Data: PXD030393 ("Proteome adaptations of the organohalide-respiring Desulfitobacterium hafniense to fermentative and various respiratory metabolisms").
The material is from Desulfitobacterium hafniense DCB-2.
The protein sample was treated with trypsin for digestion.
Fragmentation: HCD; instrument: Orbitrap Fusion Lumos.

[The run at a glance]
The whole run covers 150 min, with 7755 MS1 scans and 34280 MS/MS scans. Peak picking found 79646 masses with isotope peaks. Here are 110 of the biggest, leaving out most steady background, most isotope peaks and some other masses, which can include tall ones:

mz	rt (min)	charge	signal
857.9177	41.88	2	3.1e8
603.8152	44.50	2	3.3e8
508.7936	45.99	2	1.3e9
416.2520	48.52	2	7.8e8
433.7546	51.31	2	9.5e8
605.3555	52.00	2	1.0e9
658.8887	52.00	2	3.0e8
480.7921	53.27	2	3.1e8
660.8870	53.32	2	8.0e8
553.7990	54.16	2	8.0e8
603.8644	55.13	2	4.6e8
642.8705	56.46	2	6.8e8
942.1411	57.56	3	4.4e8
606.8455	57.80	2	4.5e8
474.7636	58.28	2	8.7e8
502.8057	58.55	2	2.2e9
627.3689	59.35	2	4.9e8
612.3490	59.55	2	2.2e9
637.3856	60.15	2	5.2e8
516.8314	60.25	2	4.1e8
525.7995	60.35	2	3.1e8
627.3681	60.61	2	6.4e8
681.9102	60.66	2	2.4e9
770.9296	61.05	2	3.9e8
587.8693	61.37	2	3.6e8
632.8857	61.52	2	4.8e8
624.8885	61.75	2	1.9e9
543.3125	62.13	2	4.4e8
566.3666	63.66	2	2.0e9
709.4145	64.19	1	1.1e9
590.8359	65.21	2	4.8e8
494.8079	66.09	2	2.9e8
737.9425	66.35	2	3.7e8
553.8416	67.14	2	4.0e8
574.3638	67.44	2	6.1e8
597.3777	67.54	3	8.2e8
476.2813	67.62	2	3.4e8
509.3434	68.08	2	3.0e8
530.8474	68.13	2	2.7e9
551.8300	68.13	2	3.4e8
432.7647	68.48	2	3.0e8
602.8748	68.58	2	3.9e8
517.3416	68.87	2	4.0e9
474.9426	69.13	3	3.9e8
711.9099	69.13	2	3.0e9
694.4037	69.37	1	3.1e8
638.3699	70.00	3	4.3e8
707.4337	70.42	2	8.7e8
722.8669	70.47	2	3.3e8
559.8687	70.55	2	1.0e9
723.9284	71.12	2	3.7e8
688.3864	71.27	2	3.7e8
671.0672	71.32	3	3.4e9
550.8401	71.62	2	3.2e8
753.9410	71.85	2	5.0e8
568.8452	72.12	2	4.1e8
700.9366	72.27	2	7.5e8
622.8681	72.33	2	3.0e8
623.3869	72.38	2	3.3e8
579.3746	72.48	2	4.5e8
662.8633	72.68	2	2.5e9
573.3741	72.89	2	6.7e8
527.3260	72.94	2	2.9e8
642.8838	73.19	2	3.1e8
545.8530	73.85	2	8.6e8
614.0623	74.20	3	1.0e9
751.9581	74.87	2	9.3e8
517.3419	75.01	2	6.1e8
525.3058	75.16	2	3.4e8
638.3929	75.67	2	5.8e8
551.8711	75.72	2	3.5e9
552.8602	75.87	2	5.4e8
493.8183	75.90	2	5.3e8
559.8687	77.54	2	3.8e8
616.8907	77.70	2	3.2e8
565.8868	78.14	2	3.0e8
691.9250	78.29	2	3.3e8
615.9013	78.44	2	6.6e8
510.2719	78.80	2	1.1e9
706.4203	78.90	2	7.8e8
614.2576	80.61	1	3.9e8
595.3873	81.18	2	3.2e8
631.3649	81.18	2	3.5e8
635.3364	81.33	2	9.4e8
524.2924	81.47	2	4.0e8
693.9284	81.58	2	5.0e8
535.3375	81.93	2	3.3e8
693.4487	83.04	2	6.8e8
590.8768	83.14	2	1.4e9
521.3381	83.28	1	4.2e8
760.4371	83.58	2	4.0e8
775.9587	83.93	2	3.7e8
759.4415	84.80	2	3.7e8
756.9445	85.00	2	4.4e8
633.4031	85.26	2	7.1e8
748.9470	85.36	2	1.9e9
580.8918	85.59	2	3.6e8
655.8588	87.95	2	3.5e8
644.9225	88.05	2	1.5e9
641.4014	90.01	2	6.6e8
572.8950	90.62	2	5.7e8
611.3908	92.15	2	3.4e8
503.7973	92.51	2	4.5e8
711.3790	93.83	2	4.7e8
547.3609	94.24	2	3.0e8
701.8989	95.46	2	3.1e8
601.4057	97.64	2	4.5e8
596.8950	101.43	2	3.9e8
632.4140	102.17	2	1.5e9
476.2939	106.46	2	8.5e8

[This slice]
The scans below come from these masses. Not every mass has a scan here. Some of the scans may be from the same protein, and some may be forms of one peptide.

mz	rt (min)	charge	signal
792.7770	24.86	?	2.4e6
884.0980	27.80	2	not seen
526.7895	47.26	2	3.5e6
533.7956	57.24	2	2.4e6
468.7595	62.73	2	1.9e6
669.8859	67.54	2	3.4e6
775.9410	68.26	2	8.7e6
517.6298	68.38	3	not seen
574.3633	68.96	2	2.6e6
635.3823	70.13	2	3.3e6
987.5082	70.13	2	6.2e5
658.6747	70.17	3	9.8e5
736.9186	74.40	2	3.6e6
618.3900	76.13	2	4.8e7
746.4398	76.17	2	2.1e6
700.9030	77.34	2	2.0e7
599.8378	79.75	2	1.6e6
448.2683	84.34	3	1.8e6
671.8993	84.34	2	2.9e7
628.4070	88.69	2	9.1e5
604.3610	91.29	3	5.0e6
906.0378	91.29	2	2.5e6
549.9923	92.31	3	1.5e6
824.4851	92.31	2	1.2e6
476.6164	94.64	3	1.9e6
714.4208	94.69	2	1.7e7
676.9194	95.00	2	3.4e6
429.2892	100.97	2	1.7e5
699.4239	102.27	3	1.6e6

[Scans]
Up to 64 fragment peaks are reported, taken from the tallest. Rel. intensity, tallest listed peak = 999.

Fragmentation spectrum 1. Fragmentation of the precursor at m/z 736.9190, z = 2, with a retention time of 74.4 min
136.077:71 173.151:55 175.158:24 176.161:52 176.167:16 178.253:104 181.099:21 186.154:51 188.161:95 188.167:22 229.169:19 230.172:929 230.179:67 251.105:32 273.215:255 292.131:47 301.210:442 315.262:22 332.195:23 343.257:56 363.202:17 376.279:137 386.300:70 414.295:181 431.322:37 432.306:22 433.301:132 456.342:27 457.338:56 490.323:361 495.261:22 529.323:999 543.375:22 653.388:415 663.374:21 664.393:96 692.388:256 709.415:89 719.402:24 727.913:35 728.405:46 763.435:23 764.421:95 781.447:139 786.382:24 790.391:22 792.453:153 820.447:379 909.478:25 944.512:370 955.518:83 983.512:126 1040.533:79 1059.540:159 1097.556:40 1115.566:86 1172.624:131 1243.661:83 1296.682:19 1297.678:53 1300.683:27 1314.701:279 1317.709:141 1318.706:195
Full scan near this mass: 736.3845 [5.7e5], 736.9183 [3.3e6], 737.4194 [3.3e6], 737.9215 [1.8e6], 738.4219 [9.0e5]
Rank 1: (+229.16)-ALDYQYGGK(+229.16) - 99%
From: Prevent-host-death family protein (Dhaf_4056, B8FT50)
Explained peaks: imm. Y = 136.077, cleaved tag = 230.172, a1 = 273.215, internal-YQ = 292.131, b1 = 301.210, y1 = 376.279, a2 = 386.300, b2 = 414.295, y2 = 433.301, y3 = 490.323, b3 = 529.323, y4 = 653.388, a4 = 664.393, b4 = 692.388, prec-18^2 = 727.913, prec-17^2 = 728.405, y5-17 = 764.421, y5 = 781.447, a5 = 792.453, b5 = 820.447, y6 = 944.512, a6 = 955.518, b6 = 983.512, b7 = 1040.533, y7 = 1059.540, b8 = 1097.556, y8 = 1172.624

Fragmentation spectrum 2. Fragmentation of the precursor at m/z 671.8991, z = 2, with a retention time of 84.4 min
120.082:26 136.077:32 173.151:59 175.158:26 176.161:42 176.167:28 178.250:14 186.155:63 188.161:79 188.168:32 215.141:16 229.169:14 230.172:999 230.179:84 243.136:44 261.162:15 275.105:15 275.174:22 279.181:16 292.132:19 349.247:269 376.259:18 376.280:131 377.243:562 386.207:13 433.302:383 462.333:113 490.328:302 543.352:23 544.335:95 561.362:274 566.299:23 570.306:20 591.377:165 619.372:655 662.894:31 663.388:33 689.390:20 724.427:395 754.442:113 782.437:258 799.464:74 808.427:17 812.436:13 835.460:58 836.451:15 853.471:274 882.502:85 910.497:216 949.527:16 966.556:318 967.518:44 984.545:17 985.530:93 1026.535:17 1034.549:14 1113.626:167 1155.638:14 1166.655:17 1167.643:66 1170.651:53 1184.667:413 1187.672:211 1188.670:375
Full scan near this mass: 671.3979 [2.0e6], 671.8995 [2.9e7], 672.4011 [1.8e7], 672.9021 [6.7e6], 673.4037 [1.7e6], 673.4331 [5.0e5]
Rank 1: (+229.16)-FLEYQGK(+229.16) - 99%
From: Succinate--CoA ligase (ADP-forming) (Dhaf_3089, B8G051)
Explained peaks: imm. F = 120.082, imm. Y = 136.077, internal-LE-28 = 215.141, cleaved tag = 230.172, internal-LE = 243.136, internal-YQ = 292.132, a1 = 349.247, y1 = 376.280, b1 = 377.243, y2 = 433.302, a2 = 462.333, b2 = 490.328, y3-18 = 543.352, y3-17 = 544.335, y3 = 561.362, a3 = 591.377, b3 = 619.372, prec-18^2 = 662.894, prec-17^2 = 663.388, y4 = 724.427, a4 = 754.442, b4 = 782.437, y5-18 = 835.460, y5-17 = 836.451, y5 = 853.471, a5 = 882.502, b5 = 910.497, y6-17 = 949.527, y6 = 966.556, b6 = 967.518

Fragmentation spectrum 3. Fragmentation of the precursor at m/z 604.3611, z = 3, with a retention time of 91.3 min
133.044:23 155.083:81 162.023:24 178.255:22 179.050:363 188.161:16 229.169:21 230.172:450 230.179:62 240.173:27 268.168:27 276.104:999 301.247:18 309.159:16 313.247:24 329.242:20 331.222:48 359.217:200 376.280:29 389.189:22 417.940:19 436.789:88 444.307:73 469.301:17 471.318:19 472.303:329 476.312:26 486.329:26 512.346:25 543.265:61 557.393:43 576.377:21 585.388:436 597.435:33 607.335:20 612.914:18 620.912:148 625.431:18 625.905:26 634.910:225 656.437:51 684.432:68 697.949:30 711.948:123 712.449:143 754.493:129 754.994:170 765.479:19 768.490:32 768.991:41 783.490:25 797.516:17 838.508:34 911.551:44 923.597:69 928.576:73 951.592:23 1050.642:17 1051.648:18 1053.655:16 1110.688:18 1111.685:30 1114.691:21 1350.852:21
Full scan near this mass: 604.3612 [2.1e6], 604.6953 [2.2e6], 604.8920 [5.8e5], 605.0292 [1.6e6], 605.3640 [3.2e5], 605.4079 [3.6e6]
Rank 1: (+229.16)-EILPTQK(+229.16)PGLPC(+57.02) - 99%
From: Succinate--CoA ligase (ADP-forming) (Dhaf_3089, B8G051)
Explained peaks: imm. C(cam) = 133.044, internal-PG = 155.083, y1 = 179.050, cleaved tag = 230.172, internal-PGL = 268.168, y2 = 276.104, a1 = 331.222, b1 = 359.217, y3 = 389.189, a2 = 444.307, b2 = 472.303, internal-QK(+229.16) = 486.329, internal-K(+229.16)PG = 512.346, y5 = 543.265, a3 = 557.393, b3 = 585.388, internal-K(+229.16)PGL = 625.431, b7-18^2 = 625.905, b7^2 = 634.910, internal-PTQK(+229.16) = 684.432, b9^2 = 711.948, b9^2 isotope = 712.449, b5-18 = 765.479, b10^2 = 768.490, b10^2 isotope = 768.991, b5 = 783.490, internal-PTQK(+229.16)PG = 838.508, b6 = 911.551

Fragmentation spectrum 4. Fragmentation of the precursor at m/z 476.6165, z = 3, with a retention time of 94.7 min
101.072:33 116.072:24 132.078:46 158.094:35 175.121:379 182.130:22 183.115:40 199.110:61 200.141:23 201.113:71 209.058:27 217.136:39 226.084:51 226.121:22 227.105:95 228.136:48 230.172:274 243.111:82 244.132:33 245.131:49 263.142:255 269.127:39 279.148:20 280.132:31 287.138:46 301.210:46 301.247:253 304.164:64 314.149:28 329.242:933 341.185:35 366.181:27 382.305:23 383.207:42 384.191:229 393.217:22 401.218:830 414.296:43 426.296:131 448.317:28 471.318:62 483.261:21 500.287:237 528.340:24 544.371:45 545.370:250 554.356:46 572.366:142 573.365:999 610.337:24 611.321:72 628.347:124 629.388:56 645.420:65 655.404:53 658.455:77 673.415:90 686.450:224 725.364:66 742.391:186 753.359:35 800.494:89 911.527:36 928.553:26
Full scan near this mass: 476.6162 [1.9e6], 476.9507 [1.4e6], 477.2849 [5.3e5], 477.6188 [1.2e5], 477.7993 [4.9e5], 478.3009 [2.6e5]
Rank 1: (+229.16)-VPFLNQVPER - 99%
From: Glycolate oxidase iron-sulfur subunit (Dhaf_4384, B8FVI7)
Explained peaks: imm. Q = 101.072, y1-17 = 158.094, y1 = 175.121, internal-PE-28 = 199.110, internal-LN-28 = 200.141, y3^2 = 201.113, internal-PF-28 = 217.136, internal-PE = 227.105, internal-LN = 228.136, cleaved tag = 230.172, internal-NQ = 243.111, internal-PF = 245.131, y2-17 = 287.138, a1 = 301.247, y2 = 304.164, b1 = 329.242, y3-18 = 383.207, y3-17 = 384.191, y3 = 401.218, b2 = 426.296, y4-17 = 483.261, y4 = 500.287, a3 = 545.370, b3 = 573.365, y5-18 = 610.337, y5-17 = 611.321, y5 = 628.347, a4 = 658.455, b4 = 686.450, y6-17 = 725.364, y6 = 742.391, b5 = 800.494, b6-17 = 911.527, b6 = 928.553

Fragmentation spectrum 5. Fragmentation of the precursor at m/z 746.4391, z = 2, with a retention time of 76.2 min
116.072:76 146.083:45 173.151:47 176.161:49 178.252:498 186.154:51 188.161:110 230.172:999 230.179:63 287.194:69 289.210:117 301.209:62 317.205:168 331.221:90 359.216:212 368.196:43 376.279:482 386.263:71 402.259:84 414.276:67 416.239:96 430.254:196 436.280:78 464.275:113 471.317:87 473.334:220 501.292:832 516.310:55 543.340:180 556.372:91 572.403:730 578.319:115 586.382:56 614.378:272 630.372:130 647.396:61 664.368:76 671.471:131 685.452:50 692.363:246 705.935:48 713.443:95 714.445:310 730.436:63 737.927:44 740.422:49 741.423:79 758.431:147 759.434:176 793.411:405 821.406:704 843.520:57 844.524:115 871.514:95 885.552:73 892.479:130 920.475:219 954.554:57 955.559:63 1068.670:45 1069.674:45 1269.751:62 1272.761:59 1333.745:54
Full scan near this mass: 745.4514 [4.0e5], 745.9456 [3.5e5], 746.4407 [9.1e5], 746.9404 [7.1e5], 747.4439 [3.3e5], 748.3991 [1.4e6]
Rank 1: (+229.16)-SFNNEVPVK(+229.16) - 99%
From: Putative zinc-finger domain-containing protein (Dhaf_3163, B8G1D3)
Explained peaks: cleaved tag = 230.172, a1 = 289.210, b1 = 317.205, y1 = 376.279, a2 = 436.280, b2 = 464.275, y3 = 572.403, b3 = 578.319, a4 = 664.368, y4 = 671.471, b4 = 692.363, prec-17^2 = 737.927, a5 = 793.411, b5 = 821.406, a6 = 892.479, b6 = 920.475

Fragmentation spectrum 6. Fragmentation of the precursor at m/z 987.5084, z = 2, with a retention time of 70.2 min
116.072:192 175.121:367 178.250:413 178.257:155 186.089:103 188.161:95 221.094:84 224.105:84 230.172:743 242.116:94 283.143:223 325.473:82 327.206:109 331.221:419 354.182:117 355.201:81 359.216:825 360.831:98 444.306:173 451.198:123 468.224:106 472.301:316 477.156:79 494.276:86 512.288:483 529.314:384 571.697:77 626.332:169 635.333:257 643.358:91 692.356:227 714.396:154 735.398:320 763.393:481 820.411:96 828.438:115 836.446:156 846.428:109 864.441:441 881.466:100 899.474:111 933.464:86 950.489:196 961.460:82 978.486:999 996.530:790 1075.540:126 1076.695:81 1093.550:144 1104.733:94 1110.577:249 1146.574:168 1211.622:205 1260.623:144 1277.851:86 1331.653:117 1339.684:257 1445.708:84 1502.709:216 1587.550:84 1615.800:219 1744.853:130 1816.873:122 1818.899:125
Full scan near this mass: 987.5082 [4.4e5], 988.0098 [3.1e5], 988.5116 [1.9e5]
Rank 1: (+229.16)-ELM(+31.99)GATNPANANPGSIR - 90%
From: Nucleoside diphosphate kinase (ndk, B8FZD1)
Explained peaks: y1 = 175.121, internal-AN = 186.089, internal-PGS-18 = 224.105, cleaved tag = 230.172, internal-PGS = 242.116, internal-NPA = 283.143, a1 = 331.221, internal-PANA = 354.182, internal-PGSI = 355.201, b1 = 359.216, a2 = 444.306, internal-PANAN = 468.224, b2 = 472.301, y5-17 = 512.288, y5 = 529.314, y6-17 = 626.332, b3 = 635.333, y6 = 643.358, b4 = 692.356, y7 = 714.396, a5 = 735.398, b5 = 763.393, y8 = 828.438, a6 = 836.446, b6-18 = 846.428, b6 = 864.441, y9-18 = 881.466, y9 = 899.474, a7 = 950.489, b7-17 = 961.460, b7 = 978.486, y10 = 996.530, b8 = 1075.540, y11-17 = 1093.550, y11 = 1110.577, b9 = 1146.574, y12 = 1211.622, b10 = 1260.623, b11 = 1331.653, y14 = 1339.684, b12 = 1445.708, y15 = 1502.709, y16 = 1615.800

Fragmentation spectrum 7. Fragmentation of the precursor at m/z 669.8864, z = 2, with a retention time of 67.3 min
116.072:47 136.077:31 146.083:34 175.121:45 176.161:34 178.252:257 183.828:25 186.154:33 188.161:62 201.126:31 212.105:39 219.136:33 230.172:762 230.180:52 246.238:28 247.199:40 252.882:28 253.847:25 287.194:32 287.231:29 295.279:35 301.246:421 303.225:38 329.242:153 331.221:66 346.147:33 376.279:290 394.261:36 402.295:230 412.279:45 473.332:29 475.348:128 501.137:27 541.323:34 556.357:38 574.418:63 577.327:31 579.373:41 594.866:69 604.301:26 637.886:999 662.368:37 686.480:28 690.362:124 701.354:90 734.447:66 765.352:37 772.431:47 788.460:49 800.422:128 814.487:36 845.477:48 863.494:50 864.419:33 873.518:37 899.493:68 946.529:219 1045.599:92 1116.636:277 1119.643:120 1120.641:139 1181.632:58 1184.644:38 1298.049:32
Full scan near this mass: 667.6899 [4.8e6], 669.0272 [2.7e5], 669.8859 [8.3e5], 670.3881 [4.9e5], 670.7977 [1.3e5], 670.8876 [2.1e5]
Rank 1: (+229.16)-VM(+15.99)EC(+57.02)VVK(+229.16) - 99%
From: Altronate dehydratase (Dhaf_4418, B8FVM1)
Explained peaks: cleaved tag = 230.172, a1 = 301.246, b1 = 329.242, y1 = 376.279, b2-64 = 412.279, y2 = 475.348, b3-64 = 541.323, y3 = 574.418, a3 = 577.327, prec-64^2 = 637.886, b4-64 = 701.354, y4 = 734.447, b4 = 765.352, b5-64 = 800.422, y5-18 = 845.477, y5 = 863.494, b5 = 864.419, b6-64 = 899.493, y6-64 = 946.529

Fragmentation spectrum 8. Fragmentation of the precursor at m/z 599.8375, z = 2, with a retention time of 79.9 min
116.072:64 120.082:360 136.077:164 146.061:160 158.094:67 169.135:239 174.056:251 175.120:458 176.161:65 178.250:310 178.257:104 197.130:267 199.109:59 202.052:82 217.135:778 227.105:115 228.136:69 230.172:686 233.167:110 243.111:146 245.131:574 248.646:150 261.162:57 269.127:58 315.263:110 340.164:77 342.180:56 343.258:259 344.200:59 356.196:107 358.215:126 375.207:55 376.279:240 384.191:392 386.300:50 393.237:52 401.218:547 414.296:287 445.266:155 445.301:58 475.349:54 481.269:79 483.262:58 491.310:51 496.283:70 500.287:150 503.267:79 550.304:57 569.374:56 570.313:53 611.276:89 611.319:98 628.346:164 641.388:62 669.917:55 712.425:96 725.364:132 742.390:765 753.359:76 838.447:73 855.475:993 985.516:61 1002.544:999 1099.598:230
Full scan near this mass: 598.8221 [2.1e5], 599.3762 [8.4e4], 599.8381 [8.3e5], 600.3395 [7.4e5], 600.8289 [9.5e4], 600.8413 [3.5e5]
Compared with scan 4, the neutral mass is about 229.17 Da lighter. Shared peaks include that scan's y1, y3, y4, y5 and y6. Shifted by that mass: that scan's b2 to 197.130, b3 to 344.200.
Rank 1: VPFLNQVPER - 99%
From: Glycolate oxidase iron-sulfur subunit (Dhaf_4384, B8FVI7)
Explained peaks: imm. F = 120.082, y1-17 = 158.094, a2 = 169.135, y1 = 175.120, b2 = 197.130, internal-PE-28 = 199.109, internal-PF-28 = 217.135, internal-PE = 227.105, internal-LN = 228.136, internal-FL-28 = 233.167, internal-NQ = 243.111, internal-PF = 245.131, internal-FL = 261.162, internal-NQV = 342.180, b3 = 344.200, internal-LNQ = 356.196, internal-PFL = 358.215, internal-FLN = 375.207, y3-17 = 384.191, y3 = 401.218, y4-17 = 483.262, y4 = 500.287, internal-FLNQ = 503.267, y9^2 = 550.304, y5-17 = 611.319, y5 = 628.346, y6-17 = 725.364, y6 = 742.390, y7-17 = 838.447, y7 = 855.475, y8-17 = 985.516, y8 = 1002.544, y9 = 1099.598

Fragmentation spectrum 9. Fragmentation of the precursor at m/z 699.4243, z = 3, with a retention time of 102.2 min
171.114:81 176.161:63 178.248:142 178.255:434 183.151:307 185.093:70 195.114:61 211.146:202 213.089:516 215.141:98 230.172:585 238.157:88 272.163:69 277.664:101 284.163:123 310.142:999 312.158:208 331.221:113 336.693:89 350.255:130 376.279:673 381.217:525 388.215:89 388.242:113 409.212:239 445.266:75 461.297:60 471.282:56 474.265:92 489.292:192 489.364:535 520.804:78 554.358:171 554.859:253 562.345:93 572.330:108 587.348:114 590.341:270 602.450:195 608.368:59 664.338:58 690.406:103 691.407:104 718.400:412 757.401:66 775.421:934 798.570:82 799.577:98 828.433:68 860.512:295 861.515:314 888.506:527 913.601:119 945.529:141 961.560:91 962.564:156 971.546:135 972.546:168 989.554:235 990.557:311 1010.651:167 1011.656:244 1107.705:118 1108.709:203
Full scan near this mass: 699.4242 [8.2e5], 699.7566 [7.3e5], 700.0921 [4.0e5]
Rank 1: (+229.16)-TGTTQGLTPPDVPLLK(+229.16) - 99%
From: AMMECR1 domain protein (Dhaf_2680, B8FW94)
Explained peaks: cleaved tag = 230.172, internal-GLT = 272.163, internal-PPD = 310.142, internal-PDV = 312.158, b1 = 331.221, y4^2 = 350.255, y1 = 376.279, b2 = 388.242, internal-PPDV = 409.212, a3 = 461.297, b3-18 = 471.282, b3 = 489.292, y2 = 489.364, y8^2 = 554.358, a4 = 562.345, b4-18 = 572.330, b4 = 590.341, y3 = 602.450, a5 = 690.406, b5 = 718.400, b6 = 775.421, y5 = 798.570, a7 = 860.512, a7 isotope = 861.515, b7 = 888.506, y6 = 913.601, a8 = 961.560, b8-18 = 971.546, b8 = 989.554, y7 = 1010.651, y8 = 1107.705

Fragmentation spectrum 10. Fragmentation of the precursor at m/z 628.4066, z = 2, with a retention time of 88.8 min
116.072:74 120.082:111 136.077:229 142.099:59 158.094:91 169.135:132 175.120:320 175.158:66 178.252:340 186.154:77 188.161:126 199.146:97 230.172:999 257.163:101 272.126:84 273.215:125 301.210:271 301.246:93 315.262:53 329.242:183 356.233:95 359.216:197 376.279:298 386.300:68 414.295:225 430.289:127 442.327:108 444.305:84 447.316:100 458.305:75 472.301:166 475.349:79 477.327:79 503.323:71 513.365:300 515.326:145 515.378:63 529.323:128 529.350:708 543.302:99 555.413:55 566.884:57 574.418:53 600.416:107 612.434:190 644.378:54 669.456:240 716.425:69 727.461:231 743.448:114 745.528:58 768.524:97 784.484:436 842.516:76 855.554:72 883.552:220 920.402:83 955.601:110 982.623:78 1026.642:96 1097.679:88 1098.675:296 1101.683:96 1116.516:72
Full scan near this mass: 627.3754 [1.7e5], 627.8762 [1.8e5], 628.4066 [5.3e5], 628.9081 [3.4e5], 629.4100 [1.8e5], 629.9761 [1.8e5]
Rank 1: (+229.16)-ALVVDGVVVR - 99%
From: Trimethylamine-N-oxide reductase (Cytochrome c) (Dhaf_1279, B8G217)
Explained peaks: y1-17 = 158.094, y1 = 175.120, cleaved tag = 230.172, y2-17 = 257.163, internal-VDG = 272.126, a1 = 273.215, b1 = 301.210, y3-17 = 356.233, a2 = 386.300, b2 = 414.295, b3 = 513.365, y5 = 529.350, b4 = 612.434, y6 = 644.378, b5 = 727.461, y7 = 743.448, b6 = 784.484, y8 = 842.516, a7 = 855.554, b7 = 883.552, y9 = 955.601, b8 = 982.623

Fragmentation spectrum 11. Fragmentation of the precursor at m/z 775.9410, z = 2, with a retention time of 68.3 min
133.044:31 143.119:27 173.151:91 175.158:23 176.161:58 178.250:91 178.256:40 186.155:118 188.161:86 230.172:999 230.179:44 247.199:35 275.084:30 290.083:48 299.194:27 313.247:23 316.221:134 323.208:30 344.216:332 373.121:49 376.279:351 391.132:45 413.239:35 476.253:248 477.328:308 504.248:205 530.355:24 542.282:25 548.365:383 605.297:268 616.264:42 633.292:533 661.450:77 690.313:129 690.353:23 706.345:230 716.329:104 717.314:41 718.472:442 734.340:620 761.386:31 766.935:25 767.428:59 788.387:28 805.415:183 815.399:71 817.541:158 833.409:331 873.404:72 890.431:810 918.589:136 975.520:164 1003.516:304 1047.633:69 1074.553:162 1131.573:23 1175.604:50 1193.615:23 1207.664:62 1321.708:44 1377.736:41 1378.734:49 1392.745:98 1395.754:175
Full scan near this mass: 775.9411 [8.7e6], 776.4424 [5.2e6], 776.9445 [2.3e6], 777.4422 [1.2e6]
Rank 1: (+229.16)-NC(+57.02)ETVGIATK(+229.16) - 99%
From: Bifunctional protein FolD (folD, B8FUX8)
Explained peaks: imm. C(cam) = 133.044, cleaved tag = 230.172, internal-C(+57.02)E = 290.083, a1 = 316.221, b1 = 344.216, internal-C(+57.02)ET-18 = 373.121, y1 = 376.279, internal-C(+57.02)ET = 391.132, a2 = 476.253, y2 = 477.328, b2 = 504.248, y3-18 = 530.355, y3 = 548.365, a3 = 605.297, b3-17 = 616.264, b3 = 633.292, y4 = 661.450, a4 = 706.345, b4-18 = 716.329, b4-17 = 717.314, y5 = 718.472, b4 = 734.340, prec-18^2 = 766.935, prec-17^2 = 767.428, a5 = 805.415, b5-18 = 815.399, y6 = 817.541, b5 = 833.409, b6-17 = 873.404, b6 = 890.431, y7 = 918.589, a7 = 975.520, b7 = 1003.516, y8 = 1047.633, b8 = 1074.553, b9 = 1175.604, y9 = 1207.664

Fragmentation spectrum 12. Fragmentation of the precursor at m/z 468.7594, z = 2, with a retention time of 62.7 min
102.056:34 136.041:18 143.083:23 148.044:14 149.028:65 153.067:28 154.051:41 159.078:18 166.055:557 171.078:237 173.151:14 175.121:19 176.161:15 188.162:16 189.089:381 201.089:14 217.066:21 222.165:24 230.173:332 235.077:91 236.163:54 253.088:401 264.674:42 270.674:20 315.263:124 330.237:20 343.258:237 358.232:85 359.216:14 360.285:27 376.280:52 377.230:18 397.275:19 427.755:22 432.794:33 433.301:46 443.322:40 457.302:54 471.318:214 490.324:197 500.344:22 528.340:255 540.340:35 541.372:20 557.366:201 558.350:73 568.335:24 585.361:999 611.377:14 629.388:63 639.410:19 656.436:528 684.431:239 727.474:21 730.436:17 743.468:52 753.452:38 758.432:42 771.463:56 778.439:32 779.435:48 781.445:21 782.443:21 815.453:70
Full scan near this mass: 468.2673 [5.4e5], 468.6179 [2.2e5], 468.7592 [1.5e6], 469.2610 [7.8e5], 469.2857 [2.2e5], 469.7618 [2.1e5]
Rank 1: (+229.16)-LQGGVSM(+15.99) - 99%
From: Glycolate oxidase iron-sulfur subunit (Dhaf_4384, B8FVI7)
Explained peaks: y1-64 = 102.056, y1-18 = 148.044, y1 = 166.055, y2-64 = 189.089, cleaved tag = 230.173, y2-18 = 235.077, y2 = 253.088, a1 = 315.263, b1 = 343.258, a2 = 443.322, b2 = 471.318, a3 = 500.344, b3 = 528.340, a4 = 557.366, b4-17 = 568.335, b4 = 585.361, a5 = 656.436, b5 = 684.431, a6 = 743.468, b6-18 = 753.452, b6 = 771.463

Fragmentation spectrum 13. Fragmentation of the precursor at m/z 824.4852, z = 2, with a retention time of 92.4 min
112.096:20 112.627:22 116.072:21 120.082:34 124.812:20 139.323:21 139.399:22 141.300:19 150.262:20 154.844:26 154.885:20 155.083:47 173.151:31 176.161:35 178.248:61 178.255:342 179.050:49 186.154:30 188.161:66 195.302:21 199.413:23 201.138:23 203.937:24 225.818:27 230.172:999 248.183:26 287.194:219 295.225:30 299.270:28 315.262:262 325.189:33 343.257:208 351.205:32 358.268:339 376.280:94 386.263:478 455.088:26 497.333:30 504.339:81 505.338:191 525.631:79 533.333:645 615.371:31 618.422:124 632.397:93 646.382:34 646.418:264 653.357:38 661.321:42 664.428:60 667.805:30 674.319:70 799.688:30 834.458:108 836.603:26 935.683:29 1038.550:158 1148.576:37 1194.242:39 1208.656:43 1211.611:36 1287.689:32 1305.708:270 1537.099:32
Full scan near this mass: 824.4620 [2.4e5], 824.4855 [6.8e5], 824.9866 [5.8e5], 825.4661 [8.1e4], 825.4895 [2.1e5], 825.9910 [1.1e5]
Rank 1: (+229.16)-LPGIGFSDQQK(+229.16) - 99%
From: Peptidoglycan glycosyltransferase (Dhaf_2771, B8FX76)
Explained peaks: imm. F = 120.082, cleaved tag = 230.172, a1 = 315.262, internal-PGIG = 325.189, b1 = 343.257, y1-18 = 358.268, y1 = 376.280, b3 = 497.333, y2 = 504.339, y3-17 = 615.371, y3 = 632.397, y10^2 = 653.357, y5 = 834.458, y7 = 1038.550, y9 = 1208.656, y10-18 = 1287.689, y10 = 1305.708

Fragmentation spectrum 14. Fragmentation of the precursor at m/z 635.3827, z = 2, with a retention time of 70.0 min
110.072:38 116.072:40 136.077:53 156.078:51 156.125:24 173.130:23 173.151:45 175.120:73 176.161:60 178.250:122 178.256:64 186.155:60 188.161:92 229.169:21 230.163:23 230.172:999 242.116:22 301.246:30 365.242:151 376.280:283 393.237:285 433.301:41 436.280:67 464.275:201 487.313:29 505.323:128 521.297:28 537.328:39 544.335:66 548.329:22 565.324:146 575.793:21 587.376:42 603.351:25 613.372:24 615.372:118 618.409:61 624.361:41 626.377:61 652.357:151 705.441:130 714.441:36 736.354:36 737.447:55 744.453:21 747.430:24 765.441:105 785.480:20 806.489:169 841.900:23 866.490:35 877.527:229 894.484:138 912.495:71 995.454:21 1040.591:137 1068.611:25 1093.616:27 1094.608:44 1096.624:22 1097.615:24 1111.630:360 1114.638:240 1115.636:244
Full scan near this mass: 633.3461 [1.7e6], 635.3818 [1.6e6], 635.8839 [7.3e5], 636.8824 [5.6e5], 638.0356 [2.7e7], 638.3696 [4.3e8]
Rank 1: (+229.16)-YATSLEK(+229.16) - 99%
From: Altronate dehydratase (Dhaf_4418, B8FVM1)
Explained peaks: imm. Y = 136.077, cleaved tag = 230.172, a1 = 365.242, y1 = 376.280, b1 = 393.237, a2 = 436.280, b2 = 464.275, y2-18 = 487.313, y2 = 505.323, a3 = 537.328, b3 = 565.324, y3 = 618.409, a4 = 624.361, prec-18^2 = 626.377, b4 = 652.357, y4 = 705.441, a5 = 737.447, b5-18 = 747.430, b5 = 765.441, y5 = 806.489, a6 = 866.490, y6 = 877.527, b6 = 894.484

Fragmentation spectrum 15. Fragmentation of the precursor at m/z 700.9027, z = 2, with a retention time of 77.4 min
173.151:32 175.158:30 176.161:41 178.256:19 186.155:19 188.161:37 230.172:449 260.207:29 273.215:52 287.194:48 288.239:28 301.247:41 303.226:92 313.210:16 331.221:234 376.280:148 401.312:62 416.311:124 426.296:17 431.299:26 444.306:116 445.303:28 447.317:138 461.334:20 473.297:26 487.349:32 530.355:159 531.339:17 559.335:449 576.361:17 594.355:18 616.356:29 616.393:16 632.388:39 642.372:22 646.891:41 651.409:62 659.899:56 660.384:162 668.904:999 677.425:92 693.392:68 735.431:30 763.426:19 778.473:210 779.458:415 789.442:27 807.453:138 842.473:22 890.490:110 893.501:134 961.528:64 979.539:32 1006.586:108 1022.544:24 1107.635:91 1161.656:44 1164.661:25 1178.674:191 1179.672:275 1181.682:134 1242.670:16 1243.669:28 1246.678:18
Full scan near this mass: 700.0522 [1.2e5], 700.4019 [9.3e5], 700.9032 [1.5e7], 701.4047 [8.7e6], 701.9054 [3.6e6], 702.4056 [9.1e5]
Rank 1: (+229.16)-TIDTFM(+15.99)AK(+229.16) - 99%
From: Glycolate oxidase iron-sulfur subunit (Dhaf_4384, B8FVI7)
Explained peaks: cleaved tag = 230.172, a1 = 303.226, b1 = 331.221, y1 = 376.280, a2 = 416.311, b2-18 = 426.296, b2 = 444.306, y2 = 447.317, y3-64 = 530.355, a3 = 531.339, b3 = 559.335, y3 = 594.355, a4 = 632.388, b4-18 = 642.372, b4 = 660.384, prec-64^2 = 668.904, y4-64 = 677.425, y5-64 = 778.473, a5 = 779.458, b5-18 = 789.442, b5 = 807.453, y5 = 842.473, b6-64 = 890.490, y6-64 = 893.501, b7-64 = 961.528, y7-64 = 1006.586

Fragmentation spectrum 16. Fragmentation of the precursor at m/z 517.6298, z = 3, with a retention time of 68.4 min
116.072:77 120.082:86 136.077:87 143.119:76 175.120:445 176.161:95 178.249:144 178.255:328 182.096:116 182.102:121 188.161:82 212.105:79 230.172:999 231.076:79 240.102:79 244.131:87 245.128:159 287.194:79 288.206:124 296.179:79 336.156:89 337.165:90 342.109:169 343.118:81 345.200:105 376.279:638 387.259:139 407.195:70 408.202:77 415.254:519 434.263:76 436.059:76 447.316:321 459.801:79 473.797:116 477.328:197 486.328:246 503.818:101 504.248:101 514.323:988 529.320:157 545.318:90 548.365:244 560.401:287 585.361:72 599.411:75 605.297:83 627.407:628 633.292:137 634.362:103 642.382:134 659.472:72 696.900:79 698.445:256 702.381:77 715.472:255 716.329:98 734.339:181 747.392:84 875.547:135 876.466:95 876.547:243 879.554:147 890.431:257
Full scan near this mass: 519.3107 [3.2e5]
Same neutral mass as scan 11, at another charge and at about the same time. Shared peaks include scan 11's b2, b3, b4, b6, y1, y2 and y3.
Rank 1: (+229.16)-NC(+57.02)ETVGIATK(+229.16) - 99%
From: Bifunctional protein FolD (folD, B8FUX8)
Explained peaks: cleaved tag = 230.172, y1 = 376.279, y7^2 = 459.801, y2 = 477.328, b2 = 504.248, y3 = 548.365, a3 = 605.297, b3 = 633.292, b4-18 = 716.329, b4 = 734.339, b6 = 890.431

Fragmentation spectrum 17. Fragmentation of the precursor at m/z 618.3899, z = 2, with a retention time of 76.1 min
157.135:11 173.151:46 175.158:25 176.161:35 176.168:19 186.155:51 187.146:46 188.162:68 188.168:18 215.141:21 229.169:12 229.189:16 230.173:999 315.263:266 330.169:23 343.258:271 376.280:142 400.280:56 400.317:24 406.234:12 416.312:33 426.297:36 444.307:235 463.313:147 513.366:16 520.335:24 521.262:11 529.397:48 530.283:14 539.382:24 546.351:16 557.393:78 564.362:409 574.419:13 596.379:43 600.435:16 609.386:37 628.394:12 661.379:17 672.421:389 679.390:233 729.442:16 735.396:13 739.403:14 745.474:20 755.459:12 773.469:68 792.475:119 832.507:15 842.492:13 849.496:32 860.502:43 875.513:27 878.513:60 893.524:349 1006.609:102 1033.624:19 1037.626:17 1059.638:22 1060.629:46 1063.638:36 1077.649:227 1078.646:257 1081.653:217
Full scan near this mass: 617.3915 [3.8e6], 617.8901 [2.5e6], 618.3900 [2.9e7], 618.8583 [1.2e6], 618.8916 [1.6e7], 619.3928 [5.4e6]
Rank 1: (+229.16)-ITIDTSK(+229.16) - 99%
From: 4Fe-4S ferredoxin-type domain-containing protein (Dhaf_3088, B8G050)
Explained peaks: internal-TI-28 = 187.146, internal-TI = 215.141, cleaved tag = 230.173, a1 = 315.263, internal-TID = 330.169, b1 = 343.258, y1 = 376.280, a2 = 416.312, b2-18 = 426.297, b2 = 444.307, y2 = 463.313, a3 = 529.397, b3-18 = 539.382, y3-18 = 546.351, b3 = 557.393, y3 = 564.362, prec-18^2 = 609.386, y4-18 = 661.379, b4 = 672.421, y4 = 679.390, a5 = 745.474, b5-18 = 755.459, b5 = 773.469, y5 = 792.475, a6 = 832.507, b6-18 = 842.492, b6 = 860.502, y6-18 = 875.513, y6 = 893.524

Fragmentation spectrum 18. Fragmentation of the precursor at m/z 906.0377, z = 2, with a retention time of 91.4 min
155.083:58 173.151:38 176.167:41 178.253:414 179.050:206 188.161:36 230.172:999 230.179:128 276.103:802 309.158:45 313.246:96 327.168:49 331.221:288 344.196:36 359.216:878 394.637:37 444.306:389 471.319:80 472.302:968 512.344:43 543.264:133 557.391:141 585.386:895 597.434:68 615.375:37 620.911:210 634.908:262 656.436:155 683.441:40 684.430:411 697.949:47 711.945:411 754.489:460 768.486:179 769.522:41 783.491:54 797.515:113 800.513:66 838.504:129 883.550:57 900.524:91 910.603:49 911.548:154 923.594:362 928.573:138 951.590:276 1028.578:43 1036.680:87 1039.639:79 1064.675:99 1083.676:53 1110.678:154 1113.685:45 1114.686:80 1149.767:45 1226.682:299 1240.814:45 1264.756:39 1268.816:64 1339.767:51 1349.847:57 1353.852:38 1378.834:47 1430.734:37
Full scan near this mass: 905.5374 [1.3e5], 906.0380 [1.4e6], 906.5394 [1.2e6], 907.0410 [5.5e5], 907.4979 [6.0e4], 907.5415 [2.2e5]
The same neutral mass as scan 3, in a different charge state and at about the same time. Shared peaks include that scan's b5, b6, b7^2, b9^2, b10^2, y1, y2 and y5.
Rank 1: (+229.16)-EILPTQK(+229.16)PGLPC(+57.02) - 99%
From: Succinate--CoA ligase (ADP-forming) (Dhaf_3089, B8G051)
Explained peaks: internal-PG = 155.083, y1 = 179.050, cleaved tag = 230.172, y2 = 276.103, internal-PTQ-18 = 309.158, internal-PTQ = 327.168, a1 = 331.221, b1 = 359.216, a2 = 444.306, b2 = 472.302, internal-K(+229.16)PG = 512.344, y5 = 543.264, a3 = 557.391, b3 = 585.386, b7^2 = 634.908, b8^2 = 683.441, internal-PTQK(+229.16) = 684.430, b9^2 = 711.945, b10^2 = 768.486, b5 = 783.491, internal-PTQK(+229.16)PG = 838.504, a6 = 883.550, y6 = 900.524, b6 = 911.548, y7 = 1028.578, y9 = 1226.682, a7 = 1240.814, b7 = 1268.816, y10 = 1339.767

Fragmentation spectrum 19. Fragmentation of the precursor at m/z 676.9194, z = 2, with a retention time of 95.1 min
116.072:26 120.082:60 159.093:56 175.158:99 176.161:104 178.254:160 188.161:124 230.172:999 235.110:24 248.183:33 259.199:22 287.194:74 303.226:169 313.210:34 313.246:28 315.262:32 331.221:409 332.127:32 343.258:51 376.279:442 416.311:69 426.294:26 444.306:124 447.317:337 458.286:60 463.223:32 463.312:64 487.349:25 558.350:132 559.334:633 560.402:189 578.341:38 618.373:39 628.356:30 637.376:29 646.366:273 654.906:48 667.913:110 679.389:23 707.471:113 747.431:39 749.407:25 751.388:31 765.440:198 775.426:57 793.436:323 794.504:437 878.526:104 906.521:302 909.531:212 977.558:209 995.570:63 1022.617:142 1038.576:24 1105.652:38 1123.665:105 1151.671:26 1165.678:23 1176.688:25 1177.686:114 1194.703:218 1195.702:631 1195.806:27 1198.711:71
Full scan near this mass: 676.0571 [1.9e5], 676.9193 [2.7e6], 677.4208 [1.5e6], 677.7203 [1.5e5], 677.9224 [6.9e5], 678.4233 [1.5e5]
Rank 1: (+229.16)-TIDSFLAK(+229.16) - 99%
From: a variant or close relative of Glycolate oxidase iron-sulfur subunit (Dhaf_4384, B8FVI7)
Explained peaks: imm. F = 120.082, cleaved tag = 230.172, internal-SF = 235.110, a1 = 303.226, b1 = 331.221, y1 = 376.279, a2 = 416.311, b2-18 = 426.294, b2 = 444.306, y2 = 447.317, internal-IDSF = 463.223, b3 = 559.334, y3 = 560.402, a4 = 618.373, b4-18 = 628.356, b4 = 646.366, prec-18^2 = 667.913, y4 = 707.471, a5 = 765.440, b5-18 = 775.426, b5 = 793.436, y5 = 794.504, a6 = 878.526, b6 = 906.521, y6 = 909.531, b7 = 977.558, y7 = 1022.617

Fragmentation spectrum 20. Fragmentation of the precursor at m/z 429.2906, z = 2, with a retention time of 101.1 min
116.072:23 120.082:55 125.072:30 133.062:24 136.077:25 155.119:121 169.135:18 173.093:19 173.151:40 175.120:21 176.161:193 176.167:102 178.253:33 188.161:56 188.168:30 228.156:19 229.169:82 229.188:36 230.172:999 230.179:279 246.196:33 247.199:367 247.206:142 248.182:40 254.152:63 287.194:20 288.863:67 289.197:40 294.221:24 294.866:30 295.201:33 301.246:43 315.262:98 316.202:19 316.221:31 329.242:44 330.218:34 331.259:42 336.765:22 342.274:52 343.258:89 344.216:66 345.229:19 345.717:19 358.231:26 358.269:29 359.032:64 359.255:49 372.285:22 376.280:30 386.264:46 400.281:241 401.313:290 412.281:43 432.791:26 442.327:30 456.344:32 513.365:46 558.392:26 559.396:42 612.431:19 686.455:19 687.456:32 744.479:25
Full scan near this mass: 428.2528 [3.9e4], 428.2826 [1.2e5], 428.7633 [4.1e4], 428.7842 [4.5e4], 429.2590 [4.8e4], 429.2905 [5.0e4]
Rank 1: none found

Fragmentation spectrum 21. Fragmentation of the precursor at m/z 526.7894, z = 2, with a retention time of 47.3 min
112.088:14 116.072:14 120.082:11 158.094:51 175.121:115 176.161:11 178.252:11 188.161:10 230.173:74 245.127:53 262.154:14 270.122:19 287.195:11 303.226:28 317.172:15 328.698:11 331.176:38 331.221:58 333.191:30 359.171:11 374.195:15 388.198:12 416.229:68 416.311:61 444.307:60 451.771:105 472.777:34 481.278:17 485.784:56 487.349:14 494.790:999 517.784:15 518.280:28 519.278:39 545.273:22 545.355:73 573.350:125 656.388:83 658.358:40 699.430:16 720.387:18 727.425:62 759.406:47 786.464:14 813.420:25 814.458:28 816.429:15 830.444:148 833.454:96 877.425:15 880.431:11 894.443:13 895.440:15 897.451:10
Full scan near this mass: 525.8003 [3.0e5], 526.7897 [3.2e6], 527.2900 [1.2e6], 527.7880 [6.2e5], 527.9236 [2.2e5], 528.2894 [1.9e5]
Rank 1: (+229.16)-TIEM(+15.99)ASR - 99%
From: Altronate dehydratase (Dhaf_4418, B8FVM1)
Explained peaks: imm. R-17 = 112.088, y1-17 = 158.094, y1 = 175.121, cleaved tag = 230.173, y2-17 = 245.127, y2 = 262.154, a1 = 303.226, b1 = 331.221, y3 = 333.191, y4-64 = 416.229, a2 = 416.311, b2 = 444.307, prec-64^2 = 494.790, prec-18^2 = 517.784, prec-17^2 = 518.280, y5-64 = 545.273, a3 = 545.355, b3 = 573.350, b4-64 = 656.388, y6-64 = 658.358, b4 = 720.387, b5-64 = 727.425, b6-64 = 814.458

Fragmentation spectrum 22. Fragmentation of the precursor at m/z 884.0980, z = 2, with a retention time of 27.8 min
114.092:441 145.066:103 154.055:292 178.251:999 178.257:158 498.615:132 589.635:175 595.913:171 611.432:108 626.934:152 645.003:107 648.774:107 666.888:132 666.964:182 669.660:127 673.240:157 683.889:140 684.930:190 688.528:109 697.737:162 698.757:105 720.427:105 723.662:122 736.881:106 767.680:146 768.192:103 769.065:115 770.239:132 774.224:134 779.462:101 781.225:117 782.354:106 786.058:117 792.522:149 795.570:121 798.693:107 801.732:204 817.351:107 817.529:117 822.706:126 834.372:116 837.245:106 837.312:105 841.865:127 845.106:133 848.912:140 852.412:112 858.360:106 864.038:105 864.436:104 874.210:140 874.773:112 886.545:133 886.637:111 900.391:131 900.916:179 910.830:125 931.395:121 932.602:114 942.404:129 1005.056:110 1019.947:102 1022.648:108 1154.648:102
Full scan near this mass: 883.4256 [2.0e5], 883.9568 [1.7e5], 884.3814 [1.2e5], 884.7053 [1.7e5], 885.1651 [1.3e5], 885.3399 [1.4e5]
Rank 1: unidentified

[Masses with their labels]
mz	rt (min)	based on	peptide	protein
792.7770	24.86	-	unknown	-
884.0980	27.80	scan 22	unknown	-
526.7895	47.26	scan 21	(+229.16)-TIEM(+15.99)ASR	Altronate dehydratase (B8FVM1)
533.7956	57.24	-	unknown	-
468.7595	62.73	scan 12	(+229.16)-LQGGVSM(+15.99)	Glycolate oxidase iron-sulfur subunit (B8FVI7)
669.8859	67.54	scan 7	(+229.16)-VM(+15.99)EC(+57.02)VVK(+229.16)	Altronate dehydratase (B8FVM1)
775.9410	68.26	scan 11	(+229.16)-NC(+57.02)ETVGIATK(+229.16)	folD
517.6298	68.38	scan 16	(+229.16)-NC(+57.02)ETVGIATK(+229.16)	folD
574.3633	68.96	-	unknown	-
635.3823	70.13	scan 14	(+229.16)-YATSLEK(+229.16)	Altronate dehydratase (B8FVM1)
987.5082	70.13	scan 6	(+229.16)-ELM(+31.99)GATNPANANPGSIR	ndk
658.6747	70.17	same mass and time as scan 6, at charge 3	(+229.16)-ELM(+31.99)GATNPANANPGSIR	ndk
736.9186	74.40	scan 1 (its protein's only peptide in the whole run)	(+229.16)-ALDYQYGGK(+229.16)	Prevent-host-death family protein (B8FT50) (rests on one peptide)
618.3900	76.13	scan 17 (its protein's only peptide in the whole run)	(+229.16)-ITIDTSK(+229.16)	4Fe-4S ferredoxin-type domain-containing protein (B8G050) (rests on one peptide)
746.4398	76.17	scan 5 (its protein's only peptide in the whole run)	(+229.16)-SFNNEVPVK(+229.16)	Putative zinc-finger domain-containing protein (B8G1D3) (rests on one peptide)
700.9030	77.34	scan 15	(+229.16)-TIDTFM(+15.99)AK(+229.16)	Glycolate oxidase iron-sulfur subunit (B8FVI7)
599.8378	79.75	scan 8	VPFLNQVPER	Glycolate oxidase iron-sulfur subunit (B8FVI7)
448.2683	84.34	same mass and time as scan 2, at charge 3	(+229.16)-FLEYQGK(+229.16)	Succinate--CoA ligase (ADP-forming) (B8G051)
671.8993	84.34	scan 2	(+229.16)-FLEYQGK(+229.16)	Succinate--CoA ligase (ADP-forming) (B8G051)
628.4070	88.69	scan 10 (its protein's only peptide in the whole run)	(+229.16)-ALVVDGVVVR	Trimethylamine-N-oxide reductase (Cytochrome c) (B8G217) (rests on one peptide)
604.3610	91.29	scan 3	(+229.16)-EILPTQK(+229.16)PGLPC(+57.02)	Succinate--CoA ligase (ADP-forming) (B8G051)
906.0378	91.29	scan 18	(+229.16)-EILPTQK(+229.16)PGLPC(+57.02)	Succinate--CoA ligase (ADP-forming) (B8G051)
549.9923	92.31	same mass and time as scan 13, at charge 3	(+229.16)-LPGIGFSDQQK(+229.16)	Peptidoglycan glycosyltransferase (B8FX76)
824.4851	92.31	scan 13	(+229.16)-LPGIGFSDQQK(+229.16)	Peptidoglycan glycosyltransferase (B8FX76)
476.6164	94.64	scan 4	(+229.16)-VPFLNQVPER	Glycolate oxidase iron-sulfur subunit (B8FVI7)
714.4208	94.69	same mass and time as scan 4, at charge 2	(+229.16)-VPFLNQVPER	Glycolate oxidase iron-sulfur subunit (B8FVI7)
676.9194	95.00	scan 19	(+229.16)-TIDSFLAK(+229.16)	a variant or close relative of Glycolate oxidase iron-sulfur subunit (B8FVI7)
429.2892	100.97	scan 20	unknown	-
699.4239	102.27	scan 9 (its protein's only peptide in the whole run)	(+229.16)-TGTTQGLTPPDVPLLK(+229.16)	AMMECR1 domain protein (B8FW94) (rests on one peptide)

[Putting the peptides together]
- Scans 2, 3 and 18: 2 peptides of Succinate--CoA ligase (ADP-forming) (Dhaf_3089, B8G051). These scans cover residues 4-10 and 347-358 of its 425 residues.
- Scans 4, 8, 12, 15 and 19: 4 peptides of Glycolate oxidase iron-sulfur subunit (Dhaf_4384, B8FVI7) or of its close relatives.
- Scans 7, 14 and 21: 3 peptides of Altronate dehydratase (Dhaf_4418, B8FVM1). These scans cover residues 116-122, 130-136 and 352-358 of its 384 residues.